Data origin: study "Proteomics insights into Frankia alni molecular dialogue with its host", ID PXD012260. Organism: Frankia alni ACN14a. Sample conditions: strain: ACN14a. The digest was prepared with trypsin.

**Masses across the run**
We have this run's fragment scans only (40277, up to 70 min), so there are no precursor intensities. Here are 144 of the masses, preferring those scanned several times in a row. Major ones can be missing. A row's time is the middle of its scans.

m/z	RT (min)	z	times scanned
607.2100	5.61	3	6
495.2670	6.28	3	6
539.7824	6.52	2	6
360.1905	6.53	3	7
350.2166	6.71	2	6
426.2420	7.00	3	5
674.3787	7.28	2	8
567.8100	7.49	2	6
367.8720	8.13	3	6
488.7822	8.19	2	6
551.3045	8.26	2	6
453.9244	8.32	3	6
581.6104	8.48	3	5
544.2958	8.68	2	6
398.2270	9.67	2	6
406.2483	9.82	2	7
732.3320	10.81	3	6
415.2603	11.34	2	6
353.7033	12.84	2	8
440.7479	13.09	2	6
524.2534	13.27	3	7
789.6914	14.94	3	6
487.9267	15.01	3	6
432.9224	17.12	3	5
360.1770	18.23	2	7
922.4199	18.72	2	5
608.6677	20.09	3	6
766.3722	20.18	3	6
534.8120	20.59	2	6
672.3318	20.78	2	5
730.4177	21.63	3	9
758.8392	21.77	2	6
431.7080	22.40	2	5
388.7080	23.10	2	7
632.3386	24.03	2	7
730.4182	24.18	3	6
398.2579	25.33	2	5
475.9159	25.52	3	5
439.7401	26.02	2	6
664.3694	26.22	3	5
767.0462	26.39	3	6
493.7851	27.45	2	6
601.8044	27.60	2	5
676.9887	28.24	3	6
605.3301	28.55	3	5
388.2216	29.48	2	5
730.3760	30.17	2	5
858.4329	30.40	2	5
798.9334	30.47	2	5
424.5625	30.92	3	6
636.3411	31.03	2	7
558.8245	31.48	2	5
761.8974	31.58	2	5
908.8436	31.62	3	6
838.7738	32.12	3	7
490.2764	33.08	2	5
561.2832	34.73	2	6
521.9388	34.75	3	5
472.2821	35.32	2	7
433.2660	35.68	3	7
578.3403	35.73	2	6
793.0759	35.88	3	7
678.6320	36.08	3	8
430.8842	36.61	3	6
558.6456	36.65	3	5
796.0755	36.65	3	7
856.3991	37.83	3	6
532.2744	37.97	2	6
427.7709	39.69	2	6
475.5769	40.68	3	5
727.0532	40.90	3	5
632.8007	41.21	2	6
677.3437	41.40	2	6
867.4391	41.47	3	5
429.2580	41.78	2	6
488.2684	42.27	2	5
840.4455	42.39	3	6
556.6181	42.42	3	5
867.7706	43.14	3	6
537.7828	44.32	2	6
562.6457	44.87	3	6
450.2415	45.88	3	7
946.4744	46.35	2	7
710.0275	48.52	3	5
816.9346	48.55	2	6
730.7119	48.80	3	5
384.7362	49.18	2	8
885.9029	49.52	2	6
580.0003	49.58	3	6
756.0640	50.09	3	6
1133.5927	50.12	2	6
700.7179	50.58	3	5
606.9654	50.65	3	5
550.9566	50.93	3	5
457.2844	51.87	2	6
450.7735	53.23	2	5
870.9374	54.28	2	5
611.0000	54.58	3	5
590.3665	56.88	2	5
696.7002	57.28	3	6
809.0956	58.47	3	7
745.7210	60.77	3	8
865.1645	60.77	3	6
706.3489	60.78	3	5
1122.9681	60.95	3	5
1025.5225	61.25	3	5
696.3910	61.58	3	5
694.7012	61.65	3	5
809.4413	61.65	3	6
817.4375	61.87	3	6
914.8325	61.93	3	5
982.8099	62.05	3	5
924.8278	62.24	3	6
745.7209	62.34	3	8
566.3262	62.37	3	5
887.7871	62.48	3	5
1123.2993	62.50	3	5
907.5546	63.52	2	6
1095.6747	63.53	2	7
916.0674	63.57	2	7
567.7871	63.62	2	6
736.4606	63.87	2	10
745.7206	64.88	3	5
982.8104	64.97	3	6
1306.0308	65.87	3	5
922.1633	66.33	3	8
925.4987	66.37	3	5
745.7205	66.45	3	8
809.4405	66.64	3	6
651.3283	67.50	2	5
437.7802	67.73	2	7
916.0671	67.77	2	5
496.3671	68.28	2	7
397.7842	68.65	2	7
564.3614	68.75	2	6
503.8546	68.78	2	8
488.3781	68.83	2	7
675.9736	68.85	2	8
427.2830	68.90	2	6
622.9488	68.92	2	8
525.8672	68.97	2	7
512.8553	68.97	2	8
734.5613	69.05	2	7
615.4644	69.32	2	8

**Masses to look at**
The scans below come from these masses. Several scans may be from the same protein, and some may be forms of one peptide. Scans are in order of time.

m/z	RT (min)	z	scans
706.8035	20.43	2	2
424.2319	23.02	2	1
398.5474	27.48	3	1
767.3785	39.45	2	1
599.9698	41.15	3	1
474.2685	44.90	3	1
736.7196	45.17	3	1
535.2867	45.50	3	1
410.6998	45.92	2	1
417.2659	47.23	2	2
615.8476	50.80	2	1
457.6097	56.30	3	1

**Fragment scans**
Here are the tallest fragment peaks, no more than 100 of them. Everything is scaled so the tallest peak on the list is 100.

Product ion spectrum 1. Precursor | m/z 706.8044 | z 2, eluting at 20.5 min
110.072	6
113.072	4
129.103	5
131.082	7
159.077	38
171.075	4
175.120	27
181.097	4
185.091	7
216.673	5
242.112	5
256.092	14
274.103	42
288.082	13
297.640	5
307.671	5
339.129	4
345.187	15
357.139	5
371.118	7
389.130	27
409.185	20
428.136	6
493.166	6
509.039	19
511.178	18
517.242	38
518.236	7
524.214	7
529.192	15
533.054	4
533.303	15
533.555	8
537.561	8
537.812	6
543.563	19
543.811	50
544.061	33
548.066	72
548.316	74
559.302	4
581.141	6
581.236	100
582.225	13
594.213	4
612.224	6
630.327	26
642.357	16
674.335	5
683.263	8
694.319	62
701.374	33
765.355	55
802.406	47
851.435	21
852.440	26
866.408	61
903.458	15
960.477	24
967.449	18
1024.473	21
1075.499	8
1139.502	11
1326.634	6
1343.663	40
Explained peaks: 175.120 -> y1 | 409.185 -> y3 | 524.214 -> y4 | 581.236 -> y5 | 694.319 -> y6 | 765.355 -> y7 | 866.408 -> y8 | 967.449 -> y9 | 1024.473 -> y10 | 1139.502 -> y11 | 159.077 -> b2 | 274.103 -> b3 | 389.130 -> b4 | 345.187 -> y3-CH4SO | 802.406 -> y8-CH4SO | 903.458 -> y9-CH4SO | 960.477 -> y10-CH4SO | 1075.499 -> y11-CH4SO | 256.092 -> b3-H2O | 371.118 -> b4-H2O | 428.136 -> b5-H2O | 529.192 -> b6-H2O | 131.082 -> a2 | 288.082 -> internal GDD
Sequence: TGDDGTTALGDM(+15.99)SR
Estimated probability: 99%
From: Corrinoid adenosyltransferase (FRAAL5927, Q0RDB8)

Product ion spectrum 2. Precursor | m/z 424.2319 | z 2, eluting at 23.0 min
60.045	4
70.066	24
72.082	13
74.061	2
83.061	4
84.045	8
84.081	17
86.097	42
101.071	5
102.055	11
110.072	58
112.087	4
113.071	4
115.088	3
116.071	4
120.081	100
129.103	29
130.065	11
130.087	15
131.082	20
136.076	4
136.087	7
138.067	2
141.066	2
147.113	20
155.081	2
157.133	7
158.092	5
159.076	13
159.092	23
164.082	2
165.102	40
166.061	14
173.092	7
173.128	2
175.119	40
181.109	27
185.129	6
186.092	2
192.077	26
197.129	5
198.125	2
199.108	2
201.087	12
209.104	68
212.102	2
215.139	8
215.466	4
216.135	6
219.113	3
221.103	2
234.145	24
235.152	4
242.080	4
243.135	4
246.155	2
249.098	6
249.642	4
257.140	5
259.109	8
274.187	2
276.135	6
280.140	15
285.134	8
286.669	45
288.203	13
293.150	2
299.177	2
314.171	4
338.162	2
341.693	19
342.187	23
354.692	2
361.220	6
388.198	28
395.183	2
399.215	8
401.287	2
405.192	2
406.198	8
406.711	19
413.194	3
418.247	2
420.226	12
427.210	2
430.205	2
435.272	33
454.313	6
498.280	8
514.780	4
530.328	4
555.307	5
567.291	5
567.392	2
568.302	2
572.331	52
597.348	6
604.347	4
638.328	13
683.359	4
Explained peaks: -
Sequence: not identified

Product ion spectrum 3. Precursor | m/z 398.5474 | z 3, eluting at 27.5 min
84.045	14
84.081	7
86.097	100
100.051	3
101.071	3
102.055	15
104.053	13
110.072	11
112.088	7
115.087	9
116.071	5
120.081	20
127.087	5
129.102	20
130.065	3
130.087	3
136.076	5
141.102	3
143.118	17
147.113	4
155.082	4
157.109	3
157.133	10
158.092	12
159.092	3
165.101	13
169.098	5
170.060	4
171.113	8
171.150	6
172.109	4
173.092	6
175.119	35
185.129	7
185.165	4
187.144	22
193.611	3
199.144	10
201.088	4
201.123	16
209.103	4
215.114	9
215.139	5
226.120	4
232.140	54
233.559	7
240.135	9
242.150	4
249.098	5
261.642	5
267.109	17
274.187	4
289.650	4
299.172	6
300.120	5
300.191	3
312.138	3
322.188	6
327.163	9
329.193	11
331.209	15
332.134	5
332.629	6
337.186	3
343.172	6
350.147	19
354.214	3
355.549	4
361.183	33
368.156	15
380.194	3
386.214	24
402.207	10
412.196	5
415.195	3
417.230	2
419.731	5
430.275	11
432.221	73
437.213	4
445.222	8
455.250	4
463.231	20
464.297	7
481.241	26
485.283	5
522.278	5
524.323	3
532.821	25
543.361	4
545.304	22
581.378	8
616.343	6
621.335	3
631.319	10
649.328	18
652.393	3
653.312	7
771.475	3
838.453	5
Explained peaks: 175.119 -> y1 | 232.140 -> y2 | 361.183 -> y3 | 432.221 -> y4 | 545.304 -> y5 | 616.343 -> y6 | 267.109 -> b2 | 368.156 -> b3 | 481.241 -> b4 | 289.650 -> b5²⁺ | 649.328 -> b6 | 417.230 -> b8²⁺ | 157.109 -> y1-H2O | 158.092 -> y1-NH3 | 215.114 -> y2-NH3 | 343.172 -> y3-H2O | 415.195 -> y4-NH3 | 249.098 -> b2-H2O | 350.147 -> b3-H2O | 463.231 -> b4-H2O | 631.319 -> b6-H2O | 102.055 -> a1 | 621.335 -> a6 | 141.102 -> internal PA-CO | 157.133 -> internal AL-CO | 169.098 -> internal PA | 173.092 -> internal AE-CO | 185.129 -> internal AL | 187.144 -> internal TL-CO | 201.088 -> internal AE | 215.139 -> internal TL | 84.045 -> immonium E-H2O | 86.097 -> immonium L/I | 110.072 -> immonium H | 112.088 -> immonium R-NH3
Sequence: EHTLPALAEGR
Estimated probability: 99%
From: Luciferase-like domain-containing protein (FRAAL3969, Q0RIQ6)

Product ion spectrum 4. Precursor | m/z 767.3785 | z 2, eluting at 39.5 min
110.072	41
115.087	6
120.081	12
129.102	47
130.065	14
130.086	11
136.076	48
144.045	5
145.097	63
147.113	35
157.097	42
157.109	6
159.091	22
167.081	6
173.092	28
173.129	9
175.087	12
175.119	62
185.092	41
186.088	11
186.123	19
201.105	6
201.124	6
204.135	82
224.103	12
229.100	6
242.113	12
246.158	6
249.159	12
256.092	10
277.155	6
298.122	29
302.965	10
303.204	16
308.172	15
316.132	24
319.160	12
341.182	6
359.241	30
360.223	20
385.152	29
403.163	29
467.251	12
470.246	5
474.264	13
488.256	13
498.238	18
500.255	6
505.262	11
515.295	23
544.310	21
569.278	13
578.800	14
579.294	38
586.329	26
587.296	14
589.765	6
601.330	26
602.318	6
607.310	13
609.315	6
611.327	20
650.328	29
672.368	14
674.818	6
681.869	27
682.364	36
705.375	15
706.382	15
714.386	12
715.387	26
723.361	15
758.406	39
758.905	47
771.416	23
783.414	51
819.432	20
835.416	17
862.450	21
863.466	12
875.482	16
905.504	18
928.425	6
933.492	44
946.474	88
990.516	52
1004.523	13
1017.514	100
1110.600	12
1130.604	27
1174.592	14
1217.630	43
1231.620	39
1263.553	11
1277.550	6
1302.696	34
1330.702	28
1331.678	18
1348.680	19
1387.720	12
Explained peaks: 175.119 -> y1 | 246.158 -> y2 | 359.241 -> y3 | 474.264 -> y4 | 611.327 -> y5 | 682.364 -> y6 | 783.414 -> y7 | 946.474 -> y8 | 1017.514 -> y9 | 1130.604 -> y10 | 1217.630 -> y11 | 609.315 -> y11²⁺ | 1348.680 -> y12 | 723.361 -> y13²⁺ | 185.092 -> b2 | 316.132 -> b3 | 403.163 -> b4 | 587.296 -> b6 | 157.109 -> y1-H2O | 500.255 -> y9-H2O²⁺ | 167.081 -> b2-H2O | 298.122 -> b3-H2O | 385.152 -> b4-H2O | 498.238 -> b5-H2O | 569.278 -> b6-H2O | 157.097 -> a2 | 110.072 -> immonium H | 136.076 -> immonium Y
Sequence: SPMSLAYTAHDLAR picked at isotope +1
Estimated probability: 99%
From: Luciferase-like domain-containing protein (FRAAL3969, Q0RIQ6)

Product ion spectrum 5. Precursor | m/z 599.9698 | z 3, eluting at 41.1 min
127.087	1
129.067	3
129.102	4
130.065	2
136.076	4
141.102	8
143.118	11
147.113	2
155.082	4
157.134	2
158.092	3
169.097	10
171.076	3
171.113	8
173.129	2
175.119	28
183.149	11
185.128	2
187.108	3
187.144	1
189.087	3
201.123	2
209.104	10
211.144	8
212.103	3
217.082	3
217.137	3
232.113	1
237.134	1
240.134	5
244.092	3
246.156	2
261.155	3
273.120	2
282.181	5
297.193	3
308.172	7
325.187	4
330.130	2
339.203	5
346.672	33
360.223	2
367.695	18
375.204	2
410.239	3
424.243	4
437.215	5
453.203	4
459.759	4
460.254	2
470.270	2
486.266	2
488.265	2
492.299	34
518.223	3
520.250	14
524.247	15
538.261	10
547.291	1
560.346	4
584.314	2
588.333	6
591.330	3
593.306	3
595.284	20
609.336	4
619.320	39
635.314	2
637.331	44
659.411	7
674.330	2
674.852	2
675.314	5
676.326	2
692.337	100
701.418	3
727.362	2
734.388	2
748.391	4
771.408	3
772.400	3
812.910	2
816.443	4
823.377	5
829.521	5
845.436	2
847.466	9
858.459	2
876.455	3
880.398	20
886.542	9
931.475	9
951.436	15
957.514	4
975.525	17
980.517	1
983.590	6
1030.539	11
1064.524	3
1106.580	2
Explained peaks: 175.119 -> y1 | 524.247 -> y4 | 595.284 -> y5 | 692.337 -> y6 | 346.672 -> y6²⁺ | 823.377 -> y7 | 880.398 -> y8 | 951.436 -> y9 | 1064.524 -> y10 | 209.104 -> b2 | 308.172 -> b3 | 437.215 -> b4 | 538.261 -> b5 | 637.331 -> b6 | 734.388 -> b7 | 367.695 -> b7²⁺ | 847.466 -> b8 | 459.759 -> b9²⁺ | 975.525 -> b10 | 488.265 -> b10²⁺ | 158.092 -> y1-NH3 | 273.120 -> y2-NH3 | 674.330 -> y6-H2O | 675.314 -> y6-NH3 | 520.250 -> b5-H2O | 619.320 -> b6-H2O | 957.514 -> b10-H2O | 593.306 -> b12-H2O²⁺ | 609.336 -> a6 | 129.067 -> internal AG | 141.102 -> internal PA-CO | 157.134 -> internal LA-CO | 169.097 -> internal PA | 173.129 -> internal TV-CO | 183.149 -> internal PL-CO | 185.128 -> internal LA | 201.123 -> internal TV | 211.144 -> internal PL | 237.134 -> internal HV | 240.134 -> internal PAA | 282.181 -> internal PLA | 339.203 -> internal PLAG | 518.223 -> internal PAAYD | 136.076 -> immonium Y
Sequence: AHVETVPLAGMPAAYDR
Estimated probability: 99%
From: alcohol dehydrogenase (FRAAL1637, Q0RQ84)

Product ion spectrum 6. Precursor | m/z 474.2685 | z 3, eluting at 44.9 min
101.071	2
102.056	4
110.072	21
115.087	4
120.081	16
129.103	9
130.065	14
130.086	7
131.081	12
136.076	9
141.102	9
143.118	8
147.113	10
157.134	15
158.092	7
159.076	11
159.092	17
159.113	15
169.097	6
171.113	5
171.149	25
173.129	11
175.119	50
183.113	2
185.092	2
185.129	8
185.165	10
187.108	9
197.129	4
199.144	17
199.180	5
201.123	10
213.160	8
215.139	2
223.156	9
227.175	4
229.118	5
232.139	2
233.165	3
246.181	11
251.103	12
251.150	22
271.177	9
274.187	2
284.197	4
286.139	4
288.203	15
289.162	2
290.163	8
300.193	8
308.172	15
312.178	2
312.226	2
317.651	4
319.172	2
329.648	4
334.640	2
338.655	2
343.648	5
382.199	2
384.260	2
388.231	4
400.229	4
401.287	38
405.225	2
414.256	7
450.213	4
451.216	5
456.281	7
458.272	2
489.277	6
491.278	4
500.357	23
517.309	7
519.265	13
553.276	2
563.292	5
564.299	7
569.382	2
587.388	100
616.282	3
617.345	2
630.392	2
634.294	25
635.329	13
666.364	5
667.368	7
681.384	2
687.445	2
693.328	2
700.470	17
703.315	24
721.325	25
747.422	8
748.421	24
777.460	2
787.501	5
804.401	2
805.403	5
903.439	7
Explained peaks: 175.119 -> y1 | 288.203 -> y2 | 401.287 -> y3 | 500.357 -> y4 | 587.388 -> y5 | 700.470 -> y6 | 787.501 -> y7 | 251.150 -> b2 | 308.172 -> b3 | 405.225 -> b4 | 519.265 -> b5 | 634.294 -> b6 | 317.651 -> b6²⁺ | 721.325 -> b7 | 158.092 -> y1-NH3 | 271.177 -> y2-NH3 | 384.260 -> y3-NH3 | 569.382 -> y5-H2O | 290.163 -> b3-H2O | 616.282 -> b6-H2O | 703.315 -> b7-H2O | 903.439 -> b9-H2O | 223.156 -> a2 | 693.328 -> a7 | 143.118 -> internal LG-CO | 159.113 -> internal SV-CO | 169.097 -> internal SV-H2O | 171.113 -> internal LG | 173.129 -> internal SL-CO | 183.113 -> internal SL-H2O | 185.165 -> internal VL-CO | 187.108 -> internal SV | 199.180 -> internal LI-CO | 201.123 -> internal SL | 213.160 -> internal VL | 227.175 -> internal LI | 300.193 -> internal LSV | 110.072 -> immonium H
Sequence: HLGPNDSLSVLIR
Estimated probability: 99%
From: Uncharacterized protein (FRAAL4996, Q0RFV3)

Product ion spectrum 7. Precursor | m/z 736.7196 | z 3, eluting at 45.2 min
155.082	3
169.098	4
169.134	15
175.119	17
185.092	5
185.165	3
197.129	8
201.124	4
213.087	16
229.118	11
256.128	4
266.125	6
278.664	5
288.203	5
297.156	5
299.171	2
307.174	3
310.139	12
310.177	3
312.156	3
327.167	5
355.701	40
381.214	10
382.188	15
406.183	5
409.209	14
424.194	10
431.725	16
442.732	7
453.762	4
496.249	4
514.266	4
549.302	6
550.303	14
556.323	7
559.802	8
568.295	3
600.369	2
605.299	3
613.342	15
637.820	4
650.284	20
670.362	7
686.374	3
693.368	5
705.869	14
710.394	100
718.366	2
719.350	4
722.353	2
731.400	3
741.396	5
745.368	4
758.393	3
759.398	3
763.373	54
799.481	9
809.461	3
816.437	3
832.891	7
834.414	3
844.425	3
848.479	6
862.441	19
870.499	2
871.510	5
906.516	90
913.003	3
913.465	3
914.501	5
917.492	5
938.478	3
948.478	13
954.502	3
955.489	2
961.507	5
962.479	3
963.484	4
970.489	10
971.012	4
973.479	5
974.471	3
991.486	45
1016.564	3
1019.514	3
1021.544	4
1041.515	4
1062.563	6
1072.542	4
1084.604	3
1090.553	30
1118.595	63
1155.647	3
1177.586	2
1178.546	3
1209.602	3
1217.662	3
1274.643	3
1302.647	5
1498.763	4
Explained peaks: 175.119 -> y1 | 556.323 -> y5 | 278.664 -> y5²⁺ | 613.342 -> y6 | 307.174 -> y6²⁺ | 710.394 -> y7 | 355.701 -> y7²⁺ | 809.461 -> y8 | 906.516 -> y9 | 453.762 -> y9²⁺ | 1021.544 -> y10 | 1118.595 -> y11 | 559.802 -> y11²⁺ | 1217.662 -> y12 | 266.125 -> b2 | 424.194 -> b4 | 650.284 -> b6 | 763.373 -> b7 | 382.188 -> b7²⁺ | 862.441 -> b8 | 431.725 -> b8²⁺ | 991.486 -> b9 | 496.249 -> b9²⁺ | 1090.553 -> b10 | 1498.763 -> b14 | 693.368 -> y7-NH3 | 406.183 -> b4-H2O | 745.368 -> b7-H2O | 844.425 -> b8-H2O | 973.479 -> b9-H2O | 1072.542 -> b10-H2O | 963.484 -> a9 | 1062.563 -> a10 | 155.082 -> internal PG | 169.098 -> internal AP | 169.134 -> internal VP-CO | 185.092 -> internal PD-CO | 197.129 -> internal VP | 201.124 -> internal VE-CO | 213.087 -> internal PD | 229.118 -> internal VE | 256.128 -> internal SAP | 310.139 -> internal PDP | 312.156 -> internal VPD | 409.209 -> internal VPDP | 568.295 -> internal PELVE
Sequence: HQSAPELVEVPDPVPGPGQVR
Estimated probability: 99%
From: alcohol dehydrogenase (FRAAL1637, Q0RQ84)

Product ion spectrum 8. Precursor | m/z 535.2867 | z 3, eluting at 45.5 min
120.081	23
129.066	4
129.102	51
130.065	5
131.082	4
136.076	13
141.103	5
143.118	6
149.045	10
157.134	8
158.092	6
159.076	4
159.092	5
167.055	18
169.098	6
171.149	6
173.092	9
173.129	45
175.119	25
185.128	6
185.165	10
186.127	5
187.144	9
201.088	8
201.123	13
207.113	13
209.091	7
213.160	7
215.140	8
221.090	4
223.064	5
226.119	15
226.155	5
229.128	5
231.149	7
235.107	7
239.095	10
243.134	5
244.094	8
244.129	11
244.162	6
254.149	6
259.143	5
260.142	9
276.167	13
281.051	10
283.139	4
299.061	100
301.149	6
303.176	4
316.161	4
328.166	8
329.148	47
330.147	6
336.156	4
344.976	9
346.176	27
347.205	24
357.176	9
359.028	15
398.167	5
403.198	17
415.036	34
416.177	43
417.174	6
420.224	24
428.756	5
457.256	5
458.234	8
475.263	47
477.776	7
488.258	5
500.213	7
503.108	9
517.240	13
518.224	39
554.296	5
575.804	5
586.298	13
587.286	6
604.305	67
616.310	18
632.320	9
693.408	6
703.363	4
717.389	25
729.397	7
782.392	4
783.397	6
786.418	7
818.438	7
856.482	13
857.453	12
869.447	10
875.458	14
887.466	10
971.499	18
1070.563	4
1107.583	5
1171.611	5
Explained peaks: 175.119 -> y1 | 276.167 -> y2 | 347.205 -> y3 | 475.263 -> y4 | 604.305 -> y5 | 717.389 -> y6 | 818.438 -> y7 | 875.458 -> y8 | 260.142 -> b2 | 488.258 -> b4 | 616.310 -> b6 | 729.397 -> b7 | 786.418 -> b8 | 887.466 -> b9 | 158.092 -> y1-NH3 | 259.143 -> y2-NH3 | 457.256 -> y4-H2O | 458.234 -> y4-NH3 | 229.128 -> y4-H2O²⁺ | 586.298 -> y5-H2O | 857.453 -> y8-H2O | 869.447 -> b9-H2O | 244.094 -> internal DGA | 283.139 -> internal QAT-H2O | 301.149 -> internal QAT | 329.148 -> internal EQA | 357.176 -> internal IDGA
Sequence: MKIDGALGTLEQATR
Estimated probability: 99%
From: Luciferase-like domain-containing protein (FRAAL3969, Q0RIQ6)

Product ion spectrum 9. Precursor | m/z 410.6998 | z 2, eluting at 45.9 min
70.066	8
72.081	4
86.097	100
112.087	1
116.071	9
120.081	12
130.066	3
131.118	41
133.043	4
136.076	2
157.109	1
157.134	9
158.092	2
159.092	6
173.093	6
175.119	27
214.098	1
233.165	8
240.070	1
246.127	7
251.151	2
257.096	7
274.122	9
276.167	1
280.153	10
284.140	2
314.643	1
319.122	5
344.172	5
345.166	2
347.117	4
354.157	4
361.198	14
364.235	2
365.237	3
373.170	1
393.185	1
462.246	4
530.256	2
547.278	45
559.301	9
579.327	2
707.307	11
Explained peaks: -
Sequence: none found

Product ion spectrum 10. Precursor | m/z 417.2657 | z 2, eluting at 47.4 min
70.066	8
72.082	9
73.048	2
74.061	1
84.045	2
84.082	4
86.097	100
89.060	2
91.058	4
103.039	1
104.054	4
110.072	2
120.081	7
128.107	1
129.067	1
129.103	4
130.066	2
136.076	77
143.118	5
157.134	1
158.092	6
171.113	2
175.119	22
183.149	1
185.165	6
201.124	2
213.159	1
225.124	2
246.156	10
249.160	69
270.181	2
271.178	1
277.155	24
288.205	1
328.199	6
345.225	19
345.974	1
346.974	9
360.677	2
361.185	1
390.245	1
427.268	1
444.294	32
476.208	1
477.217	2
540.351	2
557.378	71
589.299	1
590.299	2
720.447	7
Explained peaks: 175.119 -> y1 | 288.205 -> y2 | 345.225 -> y3 | 444.294 -> y4 | 557.378 -> y5 | 720.447 -> y6 | 277.155 -> b2 | 158.092 -> y1-NH3 | 271.178 -> y2-NH3 | 328.199 -> y3-NH3 | 427.268 -> y4-NH3 | 540.351 -> y5-NH3 | 249.160 -> a2 | 143.118 -> internal GL-CO | 171.113 -> internal GL | 185.165 -> internal LV-CO | 213.159 -> internal LV | 270.181 -> internal LVG | 72.082 -> immonium V | 86.097 -> immonium L/I | 136.076 -> immonium Y
Sequence: LYLVGLR
Estimated probability: 99%
From: Transcriptional regulator (FRAAL1755, Q0RPX2)

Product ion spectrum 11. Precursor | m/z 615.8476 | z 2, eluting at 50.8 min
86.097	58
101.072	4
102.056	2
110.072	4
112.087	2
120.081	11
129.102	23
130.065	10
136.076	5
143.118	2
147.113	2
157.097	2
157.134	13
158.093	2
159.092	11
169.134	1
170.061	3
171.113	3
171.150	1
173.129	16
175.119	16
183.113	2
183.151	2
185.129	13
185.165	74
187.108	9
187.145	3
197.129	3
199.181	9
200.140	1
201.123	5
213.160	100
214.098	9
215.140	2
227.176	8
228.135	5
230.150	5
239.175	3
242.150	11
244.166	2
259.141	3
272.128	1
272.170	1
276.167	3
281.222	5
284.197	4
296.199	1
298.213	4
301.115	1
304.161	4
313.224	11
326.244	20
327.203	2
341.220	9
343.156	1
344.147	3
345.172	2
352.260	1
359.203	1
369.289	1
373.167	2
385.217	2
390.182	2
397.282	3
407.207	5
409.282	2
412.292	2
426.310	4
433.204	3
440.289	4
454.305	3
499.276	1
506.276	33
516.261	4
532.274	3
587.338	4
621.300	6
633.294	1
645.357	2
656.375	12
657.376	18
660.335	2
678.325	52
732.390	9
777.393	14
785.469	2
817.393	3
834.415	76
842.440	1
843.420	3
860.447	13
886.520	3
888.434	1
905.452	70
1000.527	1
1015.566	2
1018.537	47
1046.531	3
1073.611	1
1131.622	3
Explained peaks: 175.119 -> y1 | 276.167 -> y2 | 407.207 -> y3 | 506.276 -> y4 | 621.300 -> y5 | 678.325 -> y6 | 777.393 -> y7 | 834.415 -> y8 | 905.452 -> y9 | 1018.537 -> y10 | 1131.622 -> y11 | 213.160 -> b2 | 326.244 -> b3 | 397.282 -> b4 | 454.305 -> b5 | 158.093 -> y1-NH3 | 259.141 -> y2-NH3 | 390.182 -> y3-NH3 | 817.393 -> y8-NH3 | 1000.527 -> y10-H2O | 185.165 -> a2 | 369.289 -> a4 | 426.310 -> a5 | 129.102 -> internal GV-CO | 157.097 -> internal GV | 157.134 -> internal LA-CO | 185.129 -> internal LA | 199.181 -> internal LL-CO | 227.176 -> internal LL | 228.135 -> internal AGV | 242.150 -> internal LAG | 298.213 -> internal LLA | 341.220 -> internal LAGV | 86.097 -> immonium L/I | 112.087 -> immonium R-NH3
Sequence: VLLAGVGDVMTR
Estimated probability: 99%
From: Luciferase-like domain-containing protein (FRAAL3969, Q0RIQ6)

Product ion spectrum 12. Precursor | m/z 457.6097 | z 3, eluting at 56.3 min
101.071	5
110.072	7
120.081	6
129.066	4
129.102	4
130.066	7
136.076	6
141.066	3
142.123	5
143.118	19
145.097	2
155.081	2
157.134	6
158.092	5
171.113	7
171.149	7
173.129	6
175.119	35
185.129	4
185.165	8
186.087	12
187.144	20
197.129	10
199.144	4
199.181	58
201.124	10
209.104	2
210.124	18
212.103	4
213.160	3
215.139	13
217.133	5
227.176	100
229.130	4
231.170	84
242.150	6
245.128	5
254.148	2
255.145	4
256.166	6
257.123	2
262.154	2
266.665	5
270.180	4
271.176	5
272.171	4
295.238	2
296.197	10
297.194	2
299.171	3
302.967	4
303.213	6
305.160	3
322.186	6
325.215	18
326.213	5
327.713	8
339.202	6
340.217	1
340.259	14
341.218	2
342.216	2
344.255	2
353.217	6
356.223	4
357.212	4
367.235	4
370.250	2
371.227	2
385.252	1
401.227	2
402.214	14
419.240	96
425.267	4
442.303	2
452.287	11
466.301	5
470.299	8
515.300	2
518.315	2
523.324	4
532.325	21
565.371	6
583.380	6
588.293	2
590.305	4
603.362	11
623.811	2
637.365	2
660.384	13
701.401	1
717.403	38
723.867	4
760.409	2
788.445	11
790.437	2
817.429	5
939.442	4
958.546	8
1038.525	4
Explained peaks: 175.119 -> y1 | 322.186 -> y2 | 419.240 -> y3 | 210.124 -> y3²⁺ | 532.325 -> y4 | 266.665 -> y4²⁺ | 603.362 -> y5 | 660.384 -> y6 | 717.403 -> y7 | 788.445 -> y8 | 958.546 -> y10 | 215.139 -> b2 | 470.299 -> b5 | 583.380 -> b6 | 158.092 -> y1-NH3 | 305.160 -> y2-NH3 | 401.227 -> y3-H2O | 402.214 -> y3-NH3 | 515.300 -> y4-NH3 | 197.129 -> b2-H2O | 296.197 -> b3-H2O | 452.287 -> b5-H2O | 565.371 -> b6-H2O | 187.144 -> a2 | 442.303 -> a5 | 186.087 -> internal AGG | 242.150 -> internal GLA | 256.166 -> internal VVG | 257.123 -> internal AGGA | 270.180 -> internal VGL | 299.171 -> internal GLAG | 339.202 -> internal GALP | 341.218 -> internal VGLA | 357.212 -> internal TVVG | 120.081 -> immonium F
Sequence: ITVVGLAGGALPFR
Estimated probability: 99%
From: alcohol dehydrogenase (FRAAL1637, Q0RQ84)

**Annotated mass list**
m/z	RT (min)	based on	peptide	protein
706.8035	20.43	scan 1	TGDDGTTALGDM(+15.99)SR	Corrinoid adenosyltransferase (Q0RDB8)
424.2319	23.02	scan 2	unassigned	-
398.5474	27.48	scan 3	EHTLPALAEGR	Luciferase-like domain-containing protein (Q0RIQ6)
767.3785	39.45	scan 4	SPMSLAYTAHDLAR picked at isotope +1	Luciferase-like domain-containing protein (Q0RIQ6)
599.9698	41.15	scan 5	AHVETVPLAGMPAAYDR	alcohol dehydrogenase (Q0RQ84)
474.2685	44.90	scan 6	HLGPNDSLSVLIR	Uncharacterized protein (Q0RFV3)
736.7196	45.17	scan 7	HQSAPELVEVPDPVPGPGQVR	alcohol dehydrogenase (Q0RQ84)
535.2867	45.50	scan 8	MKIDGALGTLEQATR	Luciferase-like domain-containing protein (Q0RIQ6)
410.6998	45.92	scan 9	unassigned	-
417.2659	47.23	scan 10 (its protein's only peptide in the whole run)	LYLVGLR	Transcriptional regulator (Q0RPX2) (rests on one peptide)
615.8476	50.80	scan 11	VLLAGVGDVMTR	Luciferase-like domain-containing protein (Q0RIQ6)
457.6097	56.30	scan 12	ITVVGLAGGALPFR	alcohol dehydrogenase (Q0RQ84)

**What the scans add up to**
- Scans 3, 4, 8 and 11: 4 peptides of Luciferase-like domain-containing protein (FRAAL3969, Q0RIQ6). These scans cover residues 1-15, 64-77, 158-169 and 191-201 of its 348 residues.
- Scans 5, 7 and 12: 3 peptides of alcohol dehydrogenase (FRAAL1637, Q0RQ84). These scans cover residues 4-24, 263-276 and 311-327 of its 343 residues.